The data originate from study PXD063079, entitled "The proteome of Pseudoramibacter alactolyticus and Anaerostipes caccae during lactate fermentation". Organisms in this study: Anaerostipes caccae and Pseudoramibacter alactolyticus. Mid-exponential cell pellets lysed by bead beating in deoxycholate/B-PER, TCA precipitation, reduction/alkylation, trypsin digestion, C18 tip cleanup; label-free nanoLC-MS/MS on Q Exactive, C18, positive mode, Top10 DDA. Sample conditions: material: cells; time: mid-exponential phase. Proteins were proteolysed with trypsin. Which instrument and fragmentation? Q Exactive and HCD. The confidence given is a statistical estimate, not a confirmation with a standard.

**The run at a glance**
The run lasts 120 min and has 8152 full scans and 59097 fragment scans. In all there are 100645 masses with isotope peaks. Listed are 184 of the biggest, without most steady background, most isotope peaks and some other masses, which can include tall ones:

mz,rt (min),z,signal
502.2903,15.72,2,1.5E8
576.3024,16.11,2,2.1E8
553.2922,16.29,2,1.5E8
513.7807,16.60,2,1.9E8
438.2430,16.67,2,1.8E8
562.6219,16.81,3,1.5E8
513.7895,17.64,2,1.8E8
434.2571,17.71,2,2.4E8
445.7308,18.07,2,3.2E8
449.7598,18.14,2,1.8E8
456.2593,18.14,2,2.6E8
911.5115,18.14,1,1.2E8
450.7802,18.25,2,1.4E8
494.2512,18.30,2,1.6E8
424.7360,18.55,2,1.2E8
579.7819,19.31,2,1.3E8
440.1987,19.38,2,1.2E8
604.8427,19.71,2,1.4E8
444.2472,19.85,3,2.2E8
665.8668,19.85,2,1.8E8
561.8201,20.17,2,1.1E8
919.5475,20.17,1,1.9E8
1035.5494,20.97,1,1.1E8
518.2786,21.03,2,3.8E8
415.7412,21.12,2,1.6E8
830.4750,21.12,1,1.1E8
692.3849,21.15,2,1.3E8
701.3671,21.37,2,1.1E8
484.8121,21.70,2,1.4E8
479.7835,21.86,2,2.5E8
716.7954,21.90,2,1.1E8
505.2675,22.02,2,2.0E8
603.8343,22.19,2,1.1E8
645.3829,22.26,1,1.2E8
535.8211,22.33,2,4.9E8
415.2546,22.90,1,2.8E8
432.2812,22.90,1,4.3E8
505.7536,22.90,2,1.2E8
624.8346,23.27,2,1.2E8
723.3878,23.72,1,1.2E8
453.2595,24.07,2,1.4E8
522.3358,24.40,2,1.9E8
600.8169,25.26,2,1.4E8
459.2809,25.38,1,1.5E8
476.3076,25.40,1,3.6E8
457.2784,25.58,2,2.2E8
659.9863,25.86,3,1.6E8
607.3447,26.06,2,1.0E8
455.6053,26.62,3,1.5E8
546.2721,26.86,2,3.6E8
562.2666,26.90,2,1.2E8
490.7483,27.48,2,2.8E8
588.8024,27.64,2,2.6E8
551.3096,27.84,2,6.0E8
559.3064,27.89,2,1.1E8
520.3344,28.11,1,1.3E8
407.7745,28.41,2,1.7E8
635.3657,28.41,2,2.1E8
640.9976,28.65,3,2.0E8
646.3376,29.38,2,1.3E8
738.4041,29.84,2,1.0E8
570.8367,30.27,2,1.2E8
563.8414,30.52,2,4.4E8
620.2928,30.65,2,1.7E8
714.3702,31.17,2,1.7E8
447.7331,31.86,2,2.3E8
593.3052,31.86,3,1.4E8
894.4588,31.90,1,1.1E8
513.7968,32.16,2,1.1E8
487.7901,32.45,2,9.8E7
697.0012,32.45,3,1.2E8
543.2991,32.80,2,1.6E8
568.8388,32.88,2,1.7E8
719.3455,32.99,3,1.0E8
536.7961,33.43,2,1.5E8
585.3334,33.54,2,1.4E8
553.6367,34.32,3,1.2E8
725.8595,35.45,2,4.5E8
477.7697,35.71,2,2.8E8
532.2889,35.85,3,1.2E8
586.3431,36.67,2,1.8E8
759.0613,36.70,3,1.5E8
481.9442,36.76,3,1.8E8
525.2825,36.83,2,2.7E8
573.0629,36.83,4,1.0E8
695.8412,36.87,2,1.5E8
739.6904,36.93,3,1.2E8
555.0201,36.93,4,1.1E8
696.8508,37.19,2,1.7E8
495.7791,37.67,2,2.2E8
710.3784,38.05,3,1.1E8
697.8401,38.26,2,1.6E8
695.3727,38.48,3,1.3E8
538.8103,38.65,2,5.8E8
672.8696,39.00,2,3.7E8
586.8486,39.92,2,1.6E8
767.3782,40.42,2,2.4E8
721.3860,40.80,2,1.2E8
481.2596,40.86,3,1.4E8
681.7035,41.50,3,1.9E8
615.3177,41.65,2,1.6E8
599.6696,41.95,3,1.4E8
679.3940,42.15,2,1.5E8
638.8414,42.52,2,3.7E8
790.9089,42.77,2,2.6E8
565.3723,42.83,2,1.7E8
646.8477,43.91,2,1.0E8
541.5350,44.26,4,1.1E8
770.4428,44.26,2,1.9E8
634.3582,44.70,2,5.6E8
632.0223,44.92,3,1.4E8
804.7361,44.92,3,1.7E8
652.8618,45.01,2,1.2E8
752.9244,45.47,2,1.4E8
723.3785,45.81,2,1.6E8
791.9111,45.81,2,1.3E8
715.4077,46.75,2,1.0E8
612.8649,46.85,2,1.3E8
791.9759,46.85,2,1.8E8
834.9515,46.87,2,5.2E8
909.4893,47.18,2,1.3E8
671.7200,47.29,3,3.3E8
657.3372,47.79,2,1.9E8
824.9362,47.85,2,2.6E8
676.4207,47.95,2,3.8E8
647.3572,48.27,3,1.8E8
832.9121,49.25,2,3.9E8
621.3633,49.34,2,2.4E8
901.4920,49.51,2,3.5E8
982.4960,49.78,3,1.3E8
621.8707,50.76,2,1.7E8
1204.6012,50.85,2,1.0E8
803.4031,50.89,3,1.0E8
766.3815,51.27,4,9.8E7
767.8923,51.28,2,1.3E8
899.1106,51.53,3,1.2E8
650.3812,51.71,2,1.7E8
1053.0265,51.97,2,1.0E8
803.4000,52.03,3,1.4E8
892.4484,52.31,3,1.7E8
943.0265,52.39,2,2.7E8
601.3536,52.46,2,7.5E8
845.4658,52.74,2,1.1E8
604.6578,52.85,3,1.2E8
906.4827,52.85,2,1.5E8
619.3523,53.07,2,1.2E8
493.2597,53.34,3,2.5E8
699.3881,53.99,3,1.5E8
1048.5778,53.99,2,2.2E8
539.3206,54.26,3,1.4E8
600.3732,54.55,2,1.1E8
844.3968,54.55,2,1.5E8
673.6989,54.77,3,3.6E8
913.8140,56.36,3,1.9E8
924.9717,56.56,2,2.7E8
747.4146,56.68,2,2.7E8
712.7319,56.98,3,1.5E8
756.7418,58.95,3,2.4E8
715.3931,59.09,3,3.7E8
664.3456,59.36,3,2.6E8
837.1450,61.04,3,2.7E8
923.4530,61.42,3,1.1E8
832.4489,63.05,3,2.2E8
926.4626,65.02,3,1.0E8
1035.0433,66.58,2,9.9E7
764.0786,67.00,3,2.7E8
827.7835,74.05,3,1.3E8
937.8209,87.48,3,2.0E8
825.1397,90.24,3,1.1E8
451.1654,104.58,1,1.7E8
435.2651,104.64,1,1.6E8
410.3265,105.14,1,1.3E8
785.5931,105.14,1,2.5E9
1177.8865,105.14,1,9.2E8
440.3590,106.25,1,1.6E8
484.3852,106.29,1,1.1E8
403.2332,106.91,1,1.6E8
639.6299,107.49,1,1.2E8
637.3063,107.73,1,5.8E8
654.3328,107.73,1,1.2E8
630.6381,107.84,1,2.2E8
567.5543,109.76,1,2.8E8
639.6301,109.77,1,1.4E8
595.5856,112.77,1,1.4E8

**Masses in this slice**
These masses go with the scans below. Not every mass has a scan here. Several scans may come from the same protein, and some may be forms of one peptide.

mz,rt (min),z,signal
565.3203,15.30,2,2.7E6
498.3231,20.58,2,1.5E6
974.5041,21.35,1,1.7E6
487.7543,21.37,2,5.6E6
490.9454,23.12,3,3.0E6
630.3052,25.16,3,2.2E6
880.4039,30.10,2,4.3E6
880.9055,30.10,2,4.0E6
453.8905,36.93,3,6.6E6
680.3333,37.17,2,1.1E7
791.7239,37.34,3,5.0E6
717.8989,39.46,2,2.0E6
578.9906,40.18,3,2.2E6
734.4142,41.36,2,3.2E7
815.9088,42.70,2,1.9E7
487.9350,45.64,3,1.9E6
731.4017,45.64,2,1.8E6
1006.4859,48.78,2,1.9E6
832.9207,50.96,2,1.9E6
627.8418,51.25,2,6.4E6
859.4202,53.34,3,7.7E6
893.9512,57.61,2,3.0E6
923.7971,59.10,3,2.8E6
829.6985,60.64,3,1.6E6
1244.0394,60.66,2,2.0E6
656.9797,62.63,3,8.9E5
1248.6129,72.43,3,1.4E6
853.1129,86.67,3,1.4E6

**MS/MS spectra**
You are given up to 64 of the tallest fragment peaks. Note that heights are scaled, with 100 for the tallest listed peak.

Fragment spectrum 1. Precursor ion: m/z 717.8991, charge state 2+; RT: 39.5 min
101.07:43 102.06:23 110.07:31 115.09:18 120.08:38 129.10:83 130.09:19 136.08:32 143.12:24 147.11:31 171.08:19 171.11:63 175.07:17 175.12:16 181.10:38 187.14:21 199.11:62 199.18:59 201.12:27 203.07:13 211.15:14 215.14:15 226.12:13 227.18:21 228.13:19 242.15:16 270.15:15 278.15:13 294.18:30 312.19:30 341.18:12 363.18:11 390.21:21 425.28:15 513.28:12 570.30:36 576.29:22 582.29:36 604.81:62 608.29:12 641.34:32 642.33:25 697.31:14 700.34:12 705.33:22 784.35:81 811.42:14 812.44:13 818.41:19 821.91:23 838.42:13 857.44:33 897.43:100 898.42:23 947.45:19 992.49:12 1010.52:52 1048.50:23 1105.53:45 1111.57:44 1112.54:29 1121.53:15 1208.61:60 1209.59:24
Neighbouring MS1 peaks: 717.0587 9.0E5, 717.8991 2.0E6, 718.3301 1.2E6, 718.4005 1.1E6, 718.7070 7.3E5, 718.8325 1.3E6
Fragment matches: 147.11 -> y1; 582.29 -> y6; 697.31 -> y7; 784.35 -> y8; 897.43 -> y9; 1010.52 -> y10; 1111.57 -> y11; 1208.61 -> y12; 604.81 -> y12 2+; 227.18 -> b2; 425.28 -> b4; 129.10 -> y1-H2O; 130.09 -> y1-NH3; 992.49 -> y10-H2O; 199.18 -> a2; 294.18 -> internal LPT-H2O; 312.19 -> internal LPT; 136.08 -> immonium Y
Plausible peptides:
1. ILPTILSDGTGGYK (0.99)

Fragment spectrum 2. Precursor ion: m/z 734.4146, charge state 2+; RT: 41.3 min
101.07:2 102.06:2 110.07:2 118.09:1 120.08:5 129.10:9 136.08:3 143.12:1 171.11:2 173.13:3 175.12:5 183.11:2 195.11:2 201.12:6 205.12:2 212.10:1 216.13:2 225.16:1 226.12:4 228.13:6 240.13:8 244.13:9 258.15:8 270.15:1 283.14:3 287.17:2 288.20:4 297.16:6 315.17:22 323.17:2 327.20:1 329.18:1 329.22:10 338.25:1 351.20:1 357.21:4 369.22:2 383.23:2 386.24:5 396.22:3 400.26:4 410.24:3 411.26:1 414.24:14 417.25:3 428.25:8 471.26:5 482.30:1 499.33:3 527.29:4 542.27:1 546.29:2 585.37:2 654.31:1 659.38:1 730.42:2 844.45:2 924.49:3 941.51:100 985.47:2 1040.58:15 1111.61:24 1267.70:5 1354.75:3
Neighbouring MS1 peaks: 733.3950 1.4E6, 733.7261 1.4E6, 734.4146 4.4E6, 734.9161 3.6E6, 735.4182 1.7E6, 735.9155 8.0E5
Fragment matches: 175.12 -> y1; 288.20 -> y2; 417.25 -> y3; 546.29 -> y4; 659.38 -> y5; 730.42 -> y6; 844.45 -> y7; 941.51 -> y8; 471.26 -> y8 2+; 1040.58 -> y9; 1111.61 -> y10; 1267.70 -> y12; 201.12 -> b2; 258.15 -> b3; 357.21 -> b4; 428.25 -> b5; 924.49 -> y8-NH3; 183.11 -> b2-H2O; 240.13 -> b3-H2O; 410.24 -> b5-H2O; 173.13 -> a2; 329.22 -> a4; 400.26 -> a5; 143.12 -> internal VA-CO; 171.11 -> internal VA; 212.10 -> internal PN; 226.12 -> internal SGV-H2O; 228.13 -> internal GVA; 244.13 -> internal SGV; 283.14 -> internal PNA; 315.17 -> internal SGVA; 327.20 -> internal GVAV; 396.22 -> internal PNAI; 654.31 -> internal PNAIEE; 102.06 -> immonium E
Plausible peptides:
1. ISGVAVPNAIEEIR (0.99)

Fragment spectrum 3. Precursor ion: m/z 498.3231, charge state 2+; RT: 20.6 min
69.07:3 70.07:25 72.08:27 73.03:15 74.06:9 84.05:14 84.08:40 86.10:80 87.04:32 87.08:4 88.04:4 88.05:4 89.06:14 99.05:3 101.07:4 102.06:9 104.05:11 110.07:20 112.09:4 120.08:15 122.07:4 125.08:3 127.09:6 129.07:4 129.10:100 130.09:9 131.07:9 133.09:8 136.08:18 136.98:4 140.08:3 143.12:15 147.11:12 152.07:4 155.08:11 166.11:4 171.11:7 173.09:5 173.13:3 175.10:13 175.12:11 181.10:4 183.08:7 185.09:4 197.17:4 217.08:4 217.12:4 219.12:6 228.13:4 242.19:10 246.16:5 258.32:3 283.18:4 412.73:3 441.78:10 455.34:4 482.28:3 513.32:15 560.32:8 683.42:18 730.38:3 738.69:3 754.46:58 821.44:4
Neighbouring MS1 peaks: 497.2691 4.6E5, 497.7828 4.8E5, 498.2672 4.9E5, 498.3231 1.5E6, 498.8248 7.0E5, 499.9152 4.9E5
Fragment matches: 175.12 -> y1; 513.32 -> y5; 683.42 -> y7; 754.46 -> y8; 441.78 -> y9 2+; 242.19 -> b2; 228.13 -> internal GIG; 70.07 -> immonium P; 84.08 -> immonium K-NH3; 86.10 -> immonium L/I; 112.09 -> immonium R-NH3
Plausible peptides:
1. LKAGIGALPR (0.99)

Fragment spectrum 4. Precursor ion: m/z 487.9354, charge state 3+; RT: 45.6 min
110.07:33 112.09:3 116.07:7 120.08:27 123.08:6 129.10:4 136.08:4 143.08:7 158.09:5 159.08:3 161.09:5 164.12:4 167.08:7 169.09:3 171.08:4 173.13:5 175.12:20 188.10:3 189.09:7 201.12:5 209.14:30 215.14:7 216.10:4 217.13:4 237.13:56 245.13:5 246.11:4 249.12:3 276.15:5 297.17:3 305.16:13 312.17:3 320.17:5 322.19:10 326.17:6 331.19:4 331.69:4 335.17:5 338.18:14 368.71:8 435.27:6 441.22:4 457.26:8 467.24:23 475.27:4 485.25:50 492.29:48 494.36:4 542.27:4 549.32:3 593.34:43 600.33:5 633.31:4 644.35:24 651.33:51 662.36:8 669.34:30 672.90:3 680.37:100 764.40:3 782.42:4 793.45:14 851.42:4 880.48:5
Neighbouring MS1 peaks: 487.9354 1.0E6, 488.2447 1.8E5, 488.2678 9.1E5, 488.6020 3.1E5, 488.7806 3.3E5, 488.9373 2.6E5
Fragment matches: 175.12 -> y1; 322.19 -> y2; 435.27 -> y3; 492.29 -> y4; 593.34 -> y5; 297.17 -> y5 2+; 680.37 -> y6; 793.45 -> y7; 237.13 -> b2; 338.18 -> b3; 485.25 -> b4; 669.34 -> b6; 335.17 -> b6 2+; 782.42 -> b7; 158.09 -> y1-NH3; 305.16 -> y2-NH3; 475.27 -> y4-NH3; 662.36 -> y6-H2O; 331.69 -> y6-H2O 2+; 320.17 -> b3-H2O; 467.24 -> b4-H2O; 651.33 -> b6-H2O; 326.17 -> b6-H2O 2+; 764.40 -> b7-H2O; 209.14 -> a2; 457.26 -> a4; 159.08 -> internal TG; 161.09 -> internal ST-CO; 171.08 -> internal ST-H2O; 173.13 -> internal VT-CO; 189.09 -> internal ST; 201.12 -> internal VT; 217.13 -> internal FP-CO; 245.13 -> internal FP; 246.11 -> internal STG; 249.12 -> internal TF; 110.07 -> immonium H; 112.09 -> immonium R-NH3; 120.08 -> immonium F
Plausible peptides:
1. HVTFPSISTGLFR (0.99)

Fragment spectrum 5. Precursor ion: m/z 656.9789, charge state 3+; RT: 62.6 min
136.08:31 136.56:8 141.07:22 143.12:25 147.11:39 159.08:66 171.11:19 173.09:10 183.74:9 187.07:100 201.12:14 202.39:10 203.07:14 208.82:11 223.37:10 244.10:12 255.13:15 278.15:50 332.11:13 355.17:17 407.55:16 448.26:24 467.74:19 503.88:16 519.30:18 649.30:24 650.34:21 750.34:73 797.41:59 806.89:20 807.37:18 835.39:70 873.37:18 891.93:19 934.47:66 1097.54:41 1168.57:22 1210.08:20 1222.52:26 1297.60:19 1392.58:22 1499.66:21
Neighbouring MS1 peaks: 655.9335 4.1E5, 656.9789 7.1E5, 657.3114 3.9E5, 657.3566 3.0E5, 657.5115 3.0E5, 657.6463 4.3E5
Fragment matches: 147.11 -> y1; 278.15 -> y2; 448.26 -> y4; 519.30 -> y5; 650.34 -> y6; 797.41 -> y7; 934.47 -> y8; 467.74 -> y8 2+; 1097.54 -> y9; 1168.57 -> y10; 1297.60 -> y11; 649.30 -> y11 2+; 1499.66 -> y13; 750.34 -> y13 2+; 806.89 -> y14 2+; 835.39 -> y15 2+; 891.93 -> y16 2+; 187.07 -> b2; 159.08 -> a2; 143.12 -> internal LG-CO; 171.11 -> internal LG; 201.12 -> internal LS; 203.07 -> internal SD; 332.11 -> internal SDE; 136.08 -> immonium Y
Plausible peptides:
1. GELGLSDEAYHFMAGLMK (0.99)

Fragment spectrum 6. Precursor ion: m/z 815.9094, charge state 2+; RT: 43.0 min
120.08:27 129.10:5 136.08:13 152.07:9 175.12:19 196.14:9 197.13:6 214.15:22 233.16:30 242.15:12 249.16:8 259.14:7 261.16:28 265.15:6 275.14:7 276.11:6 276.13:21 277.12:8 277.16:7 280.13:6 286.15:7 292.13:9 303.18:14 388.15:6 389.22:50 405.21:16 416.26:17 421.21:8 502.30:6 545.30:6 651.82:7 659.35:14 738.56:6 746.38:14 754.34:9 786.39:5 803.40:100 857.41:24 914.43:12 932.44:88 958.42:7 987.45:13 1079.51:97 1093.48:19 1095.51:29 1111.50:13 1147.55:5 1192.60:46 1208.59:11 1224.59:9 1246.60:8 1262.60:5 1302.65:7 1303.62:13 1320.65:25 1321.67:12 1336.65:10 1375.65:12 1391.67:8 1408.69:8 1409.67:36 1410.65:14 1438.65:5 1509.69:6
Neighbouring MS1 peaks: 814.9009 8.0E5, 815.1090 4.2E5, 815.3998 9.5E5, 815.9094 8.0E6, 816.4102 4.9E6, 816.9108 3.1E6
Fragment matches: none
Plausible peptides: unidentified

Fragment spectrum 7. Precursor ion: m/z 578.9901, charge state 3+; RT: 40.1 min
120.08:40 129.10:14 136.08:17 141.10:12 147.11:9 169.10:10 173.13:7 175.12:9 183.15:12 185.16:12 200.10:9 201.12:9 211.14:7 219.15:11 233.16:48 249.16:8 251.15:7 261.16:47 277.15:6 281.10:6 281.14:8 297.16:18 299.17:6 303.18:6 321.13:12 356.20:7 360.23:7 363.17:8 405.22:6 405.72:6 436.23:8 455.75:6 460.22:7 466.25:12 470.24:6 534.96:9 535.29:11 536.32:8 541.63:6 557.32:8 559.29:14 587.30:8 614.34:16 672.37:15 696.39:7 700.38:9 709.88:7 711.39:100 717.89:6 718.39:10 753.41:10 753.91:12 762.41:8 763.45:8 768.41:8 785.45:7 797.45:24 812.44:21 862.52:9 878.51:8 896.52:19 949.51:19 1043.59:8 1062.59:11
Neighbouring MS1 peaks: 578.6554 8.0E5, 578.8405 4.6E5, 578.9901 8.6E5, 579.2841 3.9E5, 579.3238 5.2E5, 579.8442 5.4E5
Fragment matches: 175.12 -> y1; 557.32 -> y4; 614.34 -> y5; 711.39 -> y6; 356.20 -> y6 2+; 812.44 -> y7; 949.51 -> y8; 1062.59 -> y9; 762.41 -> y13 2+; 211.14 -> b2; 672.37 -> b6; 785.45 -> b7; 466.25 -> y8-H2O 2+; 717.89 -> y12-H2O 2+; 753.41 -> y13-H2O 2+; 753.91 -> y13-NH3 2+; 183.15 -> a2; 297.16 -> internal PAQ; 363.17 -> internal AQY; 460.22 -> internal PAQY; 559.29 -> internal PAQYV; 136.08 -> immonium Y; 718.39 -> y12-H2O 2+ iso1
Plausible peptides:
1. LPAQYVIHTPGPVWR selected as M+1 (0.99)

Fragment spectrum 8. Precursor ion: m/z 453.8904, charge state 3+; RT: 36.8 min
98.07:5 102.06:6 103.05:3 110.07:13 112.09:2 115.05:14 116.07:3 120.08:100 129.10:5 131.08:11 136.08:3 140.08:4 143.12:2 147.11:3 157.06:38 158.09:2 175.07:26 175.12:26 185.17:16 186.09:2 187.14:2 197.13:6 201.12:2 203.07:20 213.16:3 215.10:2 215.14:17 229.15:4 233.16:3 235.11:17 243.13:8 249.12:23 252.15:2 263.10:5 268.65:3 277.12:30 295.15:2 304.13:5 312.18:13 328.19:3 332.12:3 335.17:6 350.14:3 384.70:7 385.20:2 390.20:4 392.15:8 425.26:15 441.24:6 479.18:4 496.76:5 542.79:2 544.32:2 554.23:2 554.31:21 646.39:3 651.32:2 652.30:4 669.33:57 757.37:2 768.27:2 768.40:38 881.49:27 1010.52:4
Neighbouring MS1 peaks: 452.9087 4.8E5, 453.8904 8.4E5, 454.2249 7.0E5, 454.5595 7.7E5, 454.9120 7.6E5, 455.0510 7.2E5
Fragment matches: 175.12 -> y1; 312.18 -> y2; 425.26 -> y3; 554.31 -> y4; 669.33 -> y5; 335.17 -> y5 2+; 768.40 -> y6; 384.70 -> y6 2+; 881.49 -> y7; 441.24 -> y7 2+; 1010.52 -> y8; 203.07 -> b2; 350.14 -> b3; 479.18 -> b4; 158.09 -> y1-NH3; 295.15 -> y2-NH3; 268.65 -> y4-H2O 2+; 651.32 -> y5-H2O; 652.30 -> y5-NH3; 496.76 -> y8-H2O 2+; 332.12 -> b3-H2O; 175.07 -> a2; 185.17 -> internal LV-CO; 213.16 -> internal LV; 215.10 -> internal VD; 215.14 -> internal EL-CO; 235.11 -> internal DF-CO; 243.13 -> internal EL; 249.12 -> internal FE-CO; 263.10 -> internal DF; 277.12 -> internal FE; 328.19 -> internal LVD; 390.20 -> internal FEL; 392.15 -> internal DFE; 102.06 -> immonium E; 110.07 -> immonium H; 112.09 -> immonium R-NH3; 120.08 -> immonium F
Plausible peptides:
1. SDFELVDELHR (0.99)

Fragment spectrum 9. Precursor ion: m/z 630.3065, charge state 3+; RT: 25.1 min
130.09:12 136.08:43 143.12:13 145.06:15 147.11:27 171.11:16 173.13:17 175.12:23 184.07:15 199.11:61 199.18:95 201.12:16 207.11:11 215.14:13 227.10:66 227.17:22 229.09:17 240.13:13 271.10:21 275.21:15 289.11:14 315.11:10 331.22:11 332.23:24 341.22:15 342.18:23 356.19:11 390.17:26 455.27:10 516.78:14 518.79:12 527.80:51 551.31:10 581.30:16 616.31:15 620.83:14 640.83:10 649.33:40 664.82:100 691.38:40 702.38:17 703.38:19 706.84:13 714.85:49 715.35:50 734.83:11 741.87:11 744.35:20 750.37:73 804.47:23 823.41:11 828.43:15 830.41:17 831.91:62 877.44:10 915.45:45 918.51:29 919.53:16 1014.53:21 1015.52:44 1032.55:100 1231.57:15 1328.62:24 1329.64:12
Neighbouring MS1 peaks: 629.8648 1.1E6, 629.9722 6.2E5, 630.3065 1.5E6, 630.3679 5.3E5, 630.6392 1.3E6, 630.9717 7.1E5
Fragment matches: 147.11 -> y1; 275.21 -> y2; 551.31 -> y4; 828.43 -> y6; 915.45 -> y7; 1014.53 -> y8; 1231.57 -> y10; 1328.62 -> y11; 664.82 -> y11 2+; 715.35 -> y12 2+; 145.06 -> b2; 289.11 -> b4; 130.09 -> y1-NH3; 184.07 -> b3-H2O; 271.10 -> b4-H2O; 315.11 -> internal PGC(+57.02); 136.08 -> immonium Y
Plausible peptides:
1. GSGSIGTPGC(+57.02)VSYNFEKK selected as M+1 (0.99)

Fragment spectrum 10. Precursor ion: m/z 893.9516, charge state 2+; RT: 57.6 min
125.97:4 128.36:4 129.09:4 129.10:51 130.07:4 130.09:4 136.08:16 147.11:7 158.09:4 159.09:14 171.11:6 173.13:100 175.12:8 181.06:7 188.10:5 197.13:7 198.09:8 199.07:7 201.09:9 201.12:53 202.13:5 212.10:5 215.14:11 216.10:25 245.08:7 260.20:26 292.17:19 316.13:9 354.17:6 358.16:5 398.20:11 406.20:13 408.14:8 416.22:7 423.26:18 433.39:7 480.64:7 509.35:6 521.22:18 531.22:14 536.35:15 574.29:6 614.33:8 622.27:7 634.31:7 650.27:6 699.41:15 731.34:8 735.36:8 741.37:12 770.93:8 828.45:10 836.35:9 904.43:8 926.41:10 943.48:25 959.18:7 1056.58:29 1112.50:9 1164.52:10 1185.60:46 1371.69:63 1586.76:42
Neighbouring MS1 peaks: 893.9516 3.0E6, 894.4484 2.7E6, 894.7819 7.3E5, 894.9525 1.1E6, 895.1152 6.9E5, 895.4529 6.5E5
Fragment matches: 260.20 -> y2; 423.26 -> y3; 536.35 -> y4; 699.41 -> y5; 828.45 -> y6; 943.48 -> y7; 1185.60 -> y9; 1371.69 -> y10; 1586.76 -> y12; 201.12 -> b2; 416.22 -> b4; 731.34 -> b6; 741.37 -> y11-H2O 2+; 398.20 -> b4-H2O; 173.13 -> a2; 188.10 -> internal SQ-CO; 198.09 -> internal SQ-H2O; 216.10 -> internal SQ; 245.08 -> internal DE; 292.17 -> internal YK; 316.13 -> internal WE; 358.16 -> internal EID; 406.20 -> internal EYL; 408.14 -> internal DEY; 521.22 -> internal IDEY; 531.22 -> internal SQWE; 136.08 -> immonium Y; 159.09 -> immonium W
Plausible peptides:
1. TVSQWEIDEYLYKI (0.99)

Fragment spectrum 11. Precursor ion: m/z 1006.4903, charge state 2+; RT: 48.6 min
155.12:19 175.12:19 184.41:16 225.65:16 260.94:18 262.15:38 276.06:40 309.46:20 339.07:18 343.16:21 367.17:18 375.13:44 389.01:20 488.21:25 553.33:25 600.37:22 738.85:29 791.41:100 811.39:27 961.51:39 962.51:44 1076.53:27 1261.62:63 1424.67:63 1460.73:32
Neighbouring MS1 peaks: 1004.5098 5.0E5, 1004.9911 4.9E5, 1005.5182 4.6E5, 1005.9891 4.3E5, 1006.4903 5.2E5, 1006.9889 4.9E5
Fragment matches: 175.12 -> y1; 262.15 -> y2; 791.41 -> y7; 961.51 -> y9; 1076.53 -> y10; 1261.62 -> y12; 1424.67 -> y13; 488.21 -> b4; 811.39 -> y15-NH3 2+; 276.06 -> internal C(+57.02)D; 375.13 -> internal VC(+57.02)D
Plausible peptides:
1. LVC(+57.02)DVYGQDGLPFIGDSR selected as M+1 (0.90)

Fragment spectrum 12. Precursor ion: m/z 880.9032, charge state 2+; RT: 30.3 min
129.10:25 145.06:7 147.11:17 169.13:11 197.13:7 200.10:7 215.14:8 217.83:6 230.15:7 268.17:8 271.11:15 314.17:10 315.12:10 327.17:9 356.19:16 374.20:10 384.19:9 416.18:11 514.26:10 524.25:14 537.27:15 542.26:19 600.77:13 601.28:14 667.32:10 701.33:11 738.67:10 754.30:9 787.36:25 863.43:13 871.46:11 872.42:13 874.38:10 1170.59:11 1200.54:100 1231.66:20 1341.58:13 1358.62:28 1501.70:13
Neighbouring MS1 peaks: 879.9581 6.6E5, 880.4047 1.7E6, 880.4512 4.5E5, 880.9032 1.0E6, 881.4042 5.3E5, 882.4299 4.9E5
Fragment matches: 147.11 -> y1; 537.27 -> y4; 787.36 -> y6; 1200.54 -> y10; 600.77 -> y10 2+; 1358.62 -> y12; 145.06 -> b2; 874.38 -> b10; 129.10 -> y1-H2O; 1341.58 -> y12-NH3; 271.11 -> b4-H2O; 384.19 -> b5-H2O; 542.26 -> b7-H2O; 315.12 -> internal PGC(+57.02); 601.28 -> y10 2+ iso1
Plausible peptides:
1. GSGSIGTPGC(+57.02)VSYNFEK selected as M+1 (0.90)

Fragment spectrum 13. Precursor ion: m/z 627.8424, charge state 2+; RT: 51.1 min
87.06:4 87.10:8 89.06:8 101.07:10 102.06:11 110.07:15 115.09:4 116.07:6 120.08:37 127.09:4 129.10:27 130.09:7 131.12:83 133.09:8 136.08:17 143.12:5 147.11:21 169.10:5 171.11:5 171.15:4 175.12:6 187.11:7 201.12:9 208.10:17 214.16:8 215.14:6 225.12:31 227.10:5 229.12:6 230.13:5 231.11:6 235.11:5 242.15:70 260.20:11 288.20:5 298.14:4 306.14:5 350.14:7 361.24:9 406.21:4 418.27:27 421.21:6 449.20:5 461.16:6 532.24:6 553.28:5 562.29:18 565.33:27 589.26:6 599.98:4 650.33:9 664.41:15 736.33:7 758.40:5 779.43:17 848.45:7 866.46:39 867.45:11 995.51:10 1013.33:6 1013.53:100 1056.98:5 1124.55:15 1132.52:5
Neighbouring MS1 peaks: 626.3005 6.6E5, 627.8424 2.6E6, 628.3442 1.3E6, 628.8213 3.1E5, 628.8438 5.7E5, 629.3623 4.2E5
Fragment matches: 147.11 -> y1; 260.20 -> y2; 361.24 -> y3; 418.27 -> y4; 565.33 -> y5; 664.41 -> y6; 779.43 -> y7; 866.46 -> y8; 1013.53 -> y9; 242.15 -> b2; 129.10 -> y1-H2O; 130.09 -> y1-NH3; 848.45 -> y8-H2O; 995.51 -> y9-H2O; 562.29 -> y10-H2O 2+; 225.12 -> b2-NH3; 214.16 -> a2; 215.14 -> internal TL; 235.11 -> internal FS; 306.14 -> internal FGT; 350.14 -> internal FSD; 449.20 -> internal FSDV; 101.07 -> immonium Q; 120.08 -> immonium F
Plausible peptides:
1. LQFSDVFGTLK (0.99)

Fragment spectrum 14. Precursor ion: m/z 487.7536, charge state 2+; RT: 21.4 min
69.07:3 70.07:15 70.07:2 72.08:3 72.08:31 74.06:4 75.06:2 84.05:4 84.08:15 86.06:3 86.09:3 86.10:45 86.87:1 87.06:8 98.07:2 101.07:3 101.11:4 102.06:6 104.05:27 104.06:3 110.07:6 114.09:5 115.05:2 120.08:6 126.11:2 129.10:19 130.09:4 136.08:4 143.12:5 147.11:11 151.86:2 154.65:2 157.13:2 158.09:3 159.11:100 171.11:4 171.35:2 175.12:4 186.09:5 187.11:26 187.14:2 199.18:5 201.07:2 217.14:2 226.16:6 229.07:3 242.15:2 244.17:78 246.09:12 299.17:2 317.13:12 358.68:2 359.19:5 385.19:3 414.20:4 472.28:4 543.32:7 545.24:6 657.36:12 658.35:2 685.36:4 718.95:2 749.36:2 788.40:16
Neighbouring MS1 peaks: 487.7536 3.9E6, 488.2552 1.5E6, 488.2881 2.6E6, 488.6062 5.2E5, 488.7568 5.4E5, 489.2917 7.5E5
Fragment matches: 147.11 -> y1; 244.17 -> y2; 359.19 -> y3; 472.28 -> y4; 543.32 -> y5; 657.36 -> y6; 788.40 -> y7; 187.11 -> b2; 129.10 -> y1-H2O; 130.09 -> y1-NH3; 226.16 -> y2-H2O; 159.11 -> a2; 158.09 -> internal NA-CO; 186.09 -> internal NA; 246.09 -> internal MN; 299.17 -> internal NAI; 317.13 -> internal MNA; 414.20 -> internal NAID; 70.07 -> immonium P; 72.08 -> immonium V; 84.08 -> immonium K-NH3; 86.10 -> immonium L/I; 87.06 -> immonium N; 101.11 -> immonium K; 104.05 -> immonium M
Plausible peptides:
1. SVMNAIDPK (0.99)

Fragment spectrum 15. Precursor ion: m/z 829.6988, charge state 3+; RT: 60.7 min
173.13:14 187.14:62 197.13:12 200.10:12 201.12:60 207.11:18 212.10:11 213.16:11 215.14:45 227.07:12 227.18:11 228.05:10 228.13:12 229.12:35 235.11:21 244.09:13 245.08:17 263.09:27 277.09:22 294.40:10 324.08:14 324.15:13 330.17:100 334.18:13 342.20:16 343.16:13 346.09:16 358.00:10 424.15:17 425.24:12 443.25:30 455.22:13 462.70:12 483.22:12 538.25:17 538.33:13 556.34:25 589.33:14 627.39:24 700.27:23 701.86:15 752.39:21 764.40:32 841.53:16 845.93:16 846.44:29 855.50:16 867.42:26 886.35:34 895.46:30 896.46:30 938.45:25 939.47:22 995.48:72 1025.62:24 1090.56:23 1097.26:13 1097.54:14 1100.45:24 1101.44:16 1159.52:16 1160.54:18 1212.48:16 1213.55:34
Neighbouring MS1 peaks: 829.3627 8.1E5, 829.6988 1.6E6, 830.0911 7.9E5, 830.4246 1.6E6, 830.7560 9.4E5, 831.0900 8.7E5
Fragment matches: 263.09 -> y2; 700.27 -> y5; 886.35 -> y6; 1100.45 -> y8; 215.14 -> b2; 330.17 -> b3; 443.25 -> b4; 556.34 -> b5; 245.08 -> y2-H2O; 197.13 -> b2-H2O; 425.24 -> b4-H2O; 538.33 -> b5-H2O; 187.14 -> a2; 342.20 -> internal LDL; 343.16 -> internal DVQ; 346.09 -> internal DDD; 538.25 -> internal DVWH
Plausible peptides:
1. TLDLLEEDDDVQDVWHNWDE selected as M+1 (0.90)

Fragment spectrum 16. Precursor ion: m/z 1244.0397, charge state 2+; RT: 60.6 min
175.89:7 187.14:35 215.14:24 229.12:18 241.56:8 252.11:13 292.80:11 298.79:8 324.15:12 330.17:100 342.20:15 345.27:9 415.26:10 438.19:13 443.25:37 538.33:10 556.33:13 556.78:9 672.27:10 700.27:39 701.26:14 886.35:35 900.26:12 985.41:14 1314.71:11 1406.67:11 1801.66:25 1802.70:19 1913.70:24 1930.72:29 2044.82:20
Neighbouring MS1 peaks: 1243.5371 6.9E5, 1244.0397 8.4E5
Fragment matches: 700.27 -> y5; 886.35 -> y6; 985.41 -> y7; 1930.72 -> y15; 215.14 -> b2; 330.17 -> b3; 443.25 -> b4; 556.33 -> b5; 1913.70 -> y15-NH3; 538.33 -> b5-H2O; 187.14 -> a2; 229.12 -> internal LD; 252.11 -> internal HN; 324.15 -> internal WH; 342.20 -> internal LDL; 438.19 -> internal WHN
Plausible peptides:
1. TLDLLEEDDDVQDVWHNWDE selected as M+1 (0.90)

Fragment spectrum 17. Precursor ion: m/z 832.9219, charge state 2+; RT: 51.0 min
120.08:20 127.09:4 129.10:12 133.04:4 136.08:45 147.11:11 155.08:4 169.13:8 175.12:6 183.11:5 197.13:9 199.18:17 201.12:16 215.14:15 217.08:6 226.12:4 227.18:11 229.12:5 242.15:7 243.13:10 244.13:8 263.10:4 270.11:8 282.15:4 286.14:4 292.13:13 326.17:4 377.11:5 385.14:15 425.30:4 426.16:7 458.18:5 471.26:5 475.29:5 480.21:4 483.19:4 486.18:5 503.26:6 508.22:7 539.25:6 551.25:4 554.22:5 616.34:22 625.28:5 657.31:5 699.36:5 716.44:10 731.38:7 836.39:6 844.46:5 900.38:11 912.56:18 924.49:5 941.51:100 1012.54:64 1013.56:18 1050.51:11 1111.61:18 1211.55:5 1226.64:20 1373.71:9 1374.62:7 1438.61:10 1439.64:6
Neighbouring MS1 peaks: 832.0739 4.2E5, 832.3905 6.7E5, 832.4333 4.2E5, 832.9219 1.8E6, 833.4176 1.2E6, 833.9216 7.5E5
Fragment matches: 175.12 -> y1; 503.26 -> y5; 616.34 -> y6; 731.38 -> y7; 844.46 -> y8; 941.51 -> y9; 471.26 -> y9 2+; 1012.54 -> y10; 1111.61 -> y11; 1226.64 -> y12; 1373.71 -> y13; 292.13 -> b3; 554.22 -> b5; 924.49 -> y9-NH3; 201.12 -> internal LD-CO; 229.12 -> internal LD; 263.10 -> internal FD; 286.14 -> internal DVA; 326.17 -> internal PLD; 426.16 -> internal YFD; 483.19 -> internal GYFD; 120.08 -> immonium F; 136.08 -> immonium Y
Plausible peptides:
1. AGYFDVAPLDLGEAAR (0.99)

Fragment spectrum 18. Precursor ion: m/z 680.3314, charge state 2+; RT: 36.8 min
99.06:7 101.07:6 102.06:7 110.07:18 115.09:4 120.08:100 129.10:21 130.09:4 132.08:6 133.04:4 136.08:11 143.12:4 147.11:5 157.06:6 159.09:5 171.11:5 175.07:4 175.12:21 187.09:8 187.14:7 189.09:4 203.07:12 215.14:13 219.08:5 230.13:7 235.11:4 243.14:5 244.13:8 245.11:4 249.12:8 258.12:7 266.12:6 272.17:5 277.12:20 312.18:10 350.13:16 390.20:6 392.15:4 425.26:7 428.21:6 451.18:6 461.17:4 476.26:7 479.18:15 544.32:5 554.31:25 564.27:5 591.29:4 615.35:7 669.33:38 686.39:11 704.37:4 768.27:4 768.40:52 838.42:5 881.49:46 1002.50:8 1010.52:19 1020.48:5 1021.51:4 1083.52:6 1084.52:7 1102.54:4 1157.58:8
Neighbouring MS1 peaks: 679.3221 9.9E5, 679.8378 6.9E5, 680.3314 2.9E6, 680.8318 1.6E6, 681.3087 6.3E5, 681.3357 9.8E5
Same neutral mass as scan 8, in a different charge state and at about the same time. Recurring here: scan 8's y1, y2, y3, y4, y5, y6, y7 and y8.
Fragment matches: 175.12 -> y1; 312.18 -> y2; 425.26 -> y3; 554.31 -> y4; 669.33 -> y5; 768.40 -> y6; 881.49 -> y7; 1010.52 -> y8; 203.07 -> b2; 350.13 -> b3; 479.18 -> b4; 461.17 -> b4-H2O; 175.07 -> a2; 451.18 -> a4; 215.14 -> internal EL-CO; 243.14 -> internal EL; 249.12 -> internal FE-CO; 277.12 -> internal FE; 390.20 -> internal FEL; 392.15 -> internal DFE; 102.06 -> immonium E; 110.07 -> immonium H; 120.08 -> immonium F
Plausible peptides:
1. SDFELVDELHR (0.99)

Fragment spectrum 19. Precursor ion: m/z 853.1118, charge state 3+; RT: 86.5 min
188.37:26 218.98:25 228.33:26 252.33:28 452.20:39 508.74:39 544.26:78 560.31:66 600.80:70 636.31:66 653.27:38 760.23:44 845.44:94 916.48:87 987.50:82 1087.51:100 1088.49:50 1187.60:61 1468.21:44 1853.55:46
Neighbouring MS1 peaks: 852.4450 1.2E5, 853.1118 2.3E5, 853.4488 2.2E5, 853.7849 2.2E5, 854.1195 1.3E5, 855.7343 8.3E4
Fragment matches: 560.31 -> y5; 845.44 -> y8; 916.48 -> y9; 1087.51 -> b11
Plausible peptides:
1. SPDSAANPYLALAVSLAAGIDGLENK (0.60)

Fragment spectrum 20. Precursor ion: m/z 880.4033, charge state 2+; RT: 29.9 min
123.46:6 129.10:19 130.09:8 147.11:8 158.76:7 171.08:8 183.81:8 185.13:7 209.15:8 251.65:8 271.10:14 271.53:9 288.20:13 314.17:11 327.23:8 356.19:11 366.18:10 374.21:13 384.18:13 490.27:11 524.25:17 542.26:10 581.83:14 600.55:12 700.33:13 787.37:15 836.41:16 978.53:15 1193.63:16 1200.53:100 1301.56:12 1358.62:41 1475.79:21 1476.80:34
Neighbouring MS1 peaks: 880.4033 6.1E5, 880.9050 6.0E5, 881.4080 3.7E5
Fragment matches: 147.11 -> y1; 700.33 -> y5; 787.37 -> y6; 1200.53 -> y10; 1301.56 -> y11; 1358.62 -> y12; 129.10 -> y1-H2O; 130.09 -> y1-NH3; 271.10 -> b4-H2O; 384.18 -> b5-H2O; 542.26 -> b7-H2O
Plausible peptides:
1. GSGSIGTPGC(+57.02)VSYNFEK (0.90)

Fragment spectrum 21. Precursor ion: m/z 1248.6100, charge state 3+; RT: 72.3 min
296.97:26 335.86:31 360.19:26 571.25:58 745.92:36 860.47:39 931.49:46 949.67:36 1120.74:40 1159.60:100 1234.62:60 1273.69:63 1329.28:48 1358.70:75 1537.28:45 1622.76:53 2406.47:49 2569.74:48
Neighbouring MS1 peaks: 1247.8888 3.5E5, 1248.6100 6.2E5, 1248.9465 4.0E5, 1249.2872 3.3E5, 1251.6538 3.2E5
Fragment matches: 860.47 -> y7; 931.49 -> y8; 1159.60 -> y10; 1537.28 -> y28 2+; 571.25 -> b7
Plausible peptides:
1. AAGDANAVNYESITYEGYGPSGVAIIVEALTDNKNR selected as M+1 (0.40)
2. AAGDANAVN(+0.98)YESITYEGYGPSGVAIIVEALTDNKNR (0.10)
Deamidation and a 13C precursor both add about 1 Da.

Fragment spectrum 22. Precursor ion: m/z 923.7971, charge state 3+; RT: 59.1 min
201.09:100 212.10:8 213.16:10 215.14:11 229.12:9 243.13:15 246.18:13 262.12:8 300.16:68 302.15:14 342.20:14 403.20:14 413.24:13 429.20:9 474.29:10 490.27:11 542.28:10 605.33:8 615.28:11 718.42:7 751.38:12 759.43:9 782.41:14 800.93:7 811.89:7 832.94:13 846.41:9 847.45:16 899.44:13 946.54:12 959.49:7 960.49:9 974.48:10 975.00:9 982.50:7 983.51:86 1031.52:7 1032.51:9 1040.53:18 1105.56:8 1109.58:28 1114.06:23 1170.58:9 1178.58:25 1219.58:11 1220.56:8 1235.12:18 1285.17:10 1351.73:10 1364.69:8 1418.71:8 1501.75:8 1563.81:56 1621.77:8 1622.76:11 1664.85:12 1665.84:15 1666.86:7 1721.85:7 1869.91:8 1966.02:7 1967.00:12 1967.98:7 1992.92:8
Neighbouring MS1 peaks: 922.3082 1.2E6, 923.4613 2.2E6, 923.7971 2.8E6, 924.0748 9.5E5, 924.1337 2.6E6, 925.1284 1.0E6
Fragment matches: none
Plausible peptides: unidentified

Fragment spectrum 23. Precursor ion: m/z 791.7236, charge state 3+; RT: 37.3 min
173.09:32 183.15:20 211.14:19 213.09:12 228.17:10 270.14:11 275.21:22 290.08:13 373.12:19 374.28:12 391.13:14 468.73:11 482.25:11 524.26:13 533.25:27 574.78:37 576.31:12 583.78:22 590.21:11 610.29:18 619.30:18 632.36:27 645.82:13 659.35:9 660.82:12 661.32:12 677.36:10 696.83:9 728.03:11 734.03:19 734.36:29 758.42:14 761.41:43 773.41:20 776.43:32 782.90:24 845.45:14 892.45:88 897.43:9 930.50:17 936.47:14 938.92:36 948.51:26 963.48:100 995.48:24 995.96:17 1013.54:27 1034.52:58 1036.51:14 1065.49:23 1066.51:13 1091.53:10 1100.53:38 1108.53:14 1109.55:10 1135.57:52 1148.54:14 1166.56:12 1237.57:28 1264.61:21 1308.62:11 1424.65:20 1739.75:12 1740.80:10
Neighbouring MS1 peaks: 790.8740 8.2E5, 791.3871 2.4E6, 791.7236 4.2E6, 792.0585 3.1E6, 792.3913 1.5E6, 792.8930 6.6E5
Fragment matches: 275.21 -> y2; 374.28 -> y3; 632.36 -> y5; 761.41 -> y6; 892.45 -> y7; 963.48 -> y8; 482.25 -> y8 2+; 1034.52 -> y9; 1135.57 -> y10; 1264.61 -> y11; 1424.65 -> y12; 1739.75 -> y15; 938.92 -> y16 2+; 995.48 -> y17 2+; 1100.53 -> y19 2+; 734.03 -> y19 3+; 173.09 -> b2; 270.14 -> b3; 948.51 -> b9; 1108.53 -> b10; 1237.57 -> b11; 619.30 -> b11 2+; 1740.80 -> b16; 1091.53 -> y19-H2O 2+; 930.50 -> b9-H2O; 610.29 -> b11-H2O 2+; 660.82 -> b12-H2O 2+; 183.15 -> internal PI-CO; 211.14 -> internal PI; 228.17 -> internal VK; 290.08 -> internal C(+57.02)E; 373.12 -> internal C(+57.02)ET-H2O; 391.13 -> internal C(+57.02)ET; 576.31 -> internal PILHD; 661.32 -> b12-H2O 2+ iso1; 734.36 -> y19 3+ iso1
Plausible peptides:
1. TAPILHDTVC(+57.02)ETAAMEEEVKK selected as M+1 (0.99)

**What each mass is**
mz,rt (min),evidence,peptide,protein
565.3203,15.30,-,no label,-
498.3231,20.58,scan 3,LKAGIGALPR,glnA
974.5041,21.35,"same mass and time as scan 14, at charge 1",SVMNAIDPK,thrC
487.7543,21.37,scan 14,SVMNAIDPK,thrC
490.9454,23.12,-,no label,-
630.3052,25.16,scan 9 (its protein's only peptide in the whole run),GSGSIGTPGC(+57.02)VSYNFEKK selected as M+1,Probable transcriptional regulatory protein ANACAC_01279 (B0MCI8) (rests on one peptide)
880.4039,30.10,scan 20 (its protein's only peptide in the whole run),GSGSIGTPGC(+57.02)VSYNFEK,Probable transcriptional regulatory protein ANACAC_01279 (B0MCI8) (rests on one peptide)
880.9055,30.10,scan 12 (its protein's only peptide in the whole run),GSGSIGTPGC(+57.02)VSYNFEK selected as M+1,Probable transcriptional regulatory protein ANACAC_01279 (B0MCI8) (rests on one peptide)
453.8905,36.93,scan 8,SDFELVDELHR,thrC
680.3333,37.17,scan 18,SDFELVDELHR,thrC
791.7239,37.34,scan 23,TAPILHDTVC(+57.02)ETAAMEEEVKK selected as M+1,thrC
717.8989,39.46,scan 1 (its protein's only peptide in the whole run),ILPTILSDGTGGYK,nlaXM (rests on one peptide)
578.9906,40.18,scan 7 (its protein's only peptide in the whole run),LPAQYVIHTPGPVWR selected as M+1,Macro domain protein (B0MC18) (rests on one peptide)
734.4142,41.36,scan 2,ISGVAVPNAIEEIR,thrC
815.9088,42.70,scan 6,no label,-
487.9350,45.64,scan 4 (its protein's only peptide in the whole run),HVTFPSISTGLFR,Macro domain protein (B0MC18) (rests on one peptide)
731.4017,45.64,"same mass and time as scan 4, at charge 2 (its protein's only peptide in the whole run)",HVTFPSISTGLFR,Macro domain protein (B0MC18) (rests on one peptide)
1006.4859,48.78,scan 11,LVC(+57.02)DVYGQDGLPFIGDSR selected as M+1,glnA
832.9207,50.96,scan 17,AGYFDVAPLDLGEAAR,glnA
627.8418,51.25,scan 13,LQFSDVFGTLK,glnA
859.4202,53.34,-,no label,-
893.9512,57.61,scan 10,TVSQWEIDEYLYKI,glnA
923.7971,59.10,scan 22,no label,-
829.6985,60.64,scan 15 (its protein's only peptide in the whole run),TLDLLEEDDDVQDVWHNWDE selected as M+1,Probable transcriptional regulatory protein ANACAC_01279 (B0MCI8) (rests on one peptide)
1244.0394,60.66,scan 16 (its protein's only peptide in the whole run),TLDLLEEDDDVQDVWHNWDE selected as M+1,Probable transcriptional regulatory protein ANACAC_01279 (B0MCI8) (rests on one peptide)
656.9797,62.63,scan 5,GELGLSDEAYHFMAGLMK,glnA
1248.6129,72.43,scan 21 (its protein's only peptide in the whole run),AAGDANAVNYESITYEGYGPSGVAIIVEALTDNKNR selected as M+1 (only a guess),"Probable transcriptional regulatory protein ANACAC_01279 (B0MCI8), if the peptide is right (rests on one peptide)"
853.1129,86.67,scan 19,SPDSAANPYLALAVSLAAGIDGLENK (uncertain),"glnA, if the peptide is right"

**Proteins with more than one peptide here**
- Scans 2, 8, 14, 18 and 23: 4 peptides of Threonine synthase (thrC, B0MBY8, Anaerostipes caccae). These scans cover residues 433-441 and 446-491 of its 495 residues.
- Scans 3, 5, 10, 11, 13 and 17: 6 peptides of Glutamine synthetase (glnA, B0M8Z4, Anaerostipes caccae). These scans cover residues 42-52, 111-128, 172-187, 281-298, 399-408 and 449-462 of its 462 residues. Scan 19 may belong here too.
- Scans 4 and 7: 2 peptides of Macro domain protein (ANACAC_00961, B0MC18, Anaerostipes caccae). These scans cover residues 67-81 and 109-121 of its 167 residues.
- Scans 9, 12, 15, 16 and 20: 3 peptides of Probable transcriptional regulatory protein ANACAC_01279 (ANACAC_01279, B0MCI8, Anaerostipes caccae). These scans cover residues 120-137 and 223-242 of its 242 residues. Scan 21 may belong here too.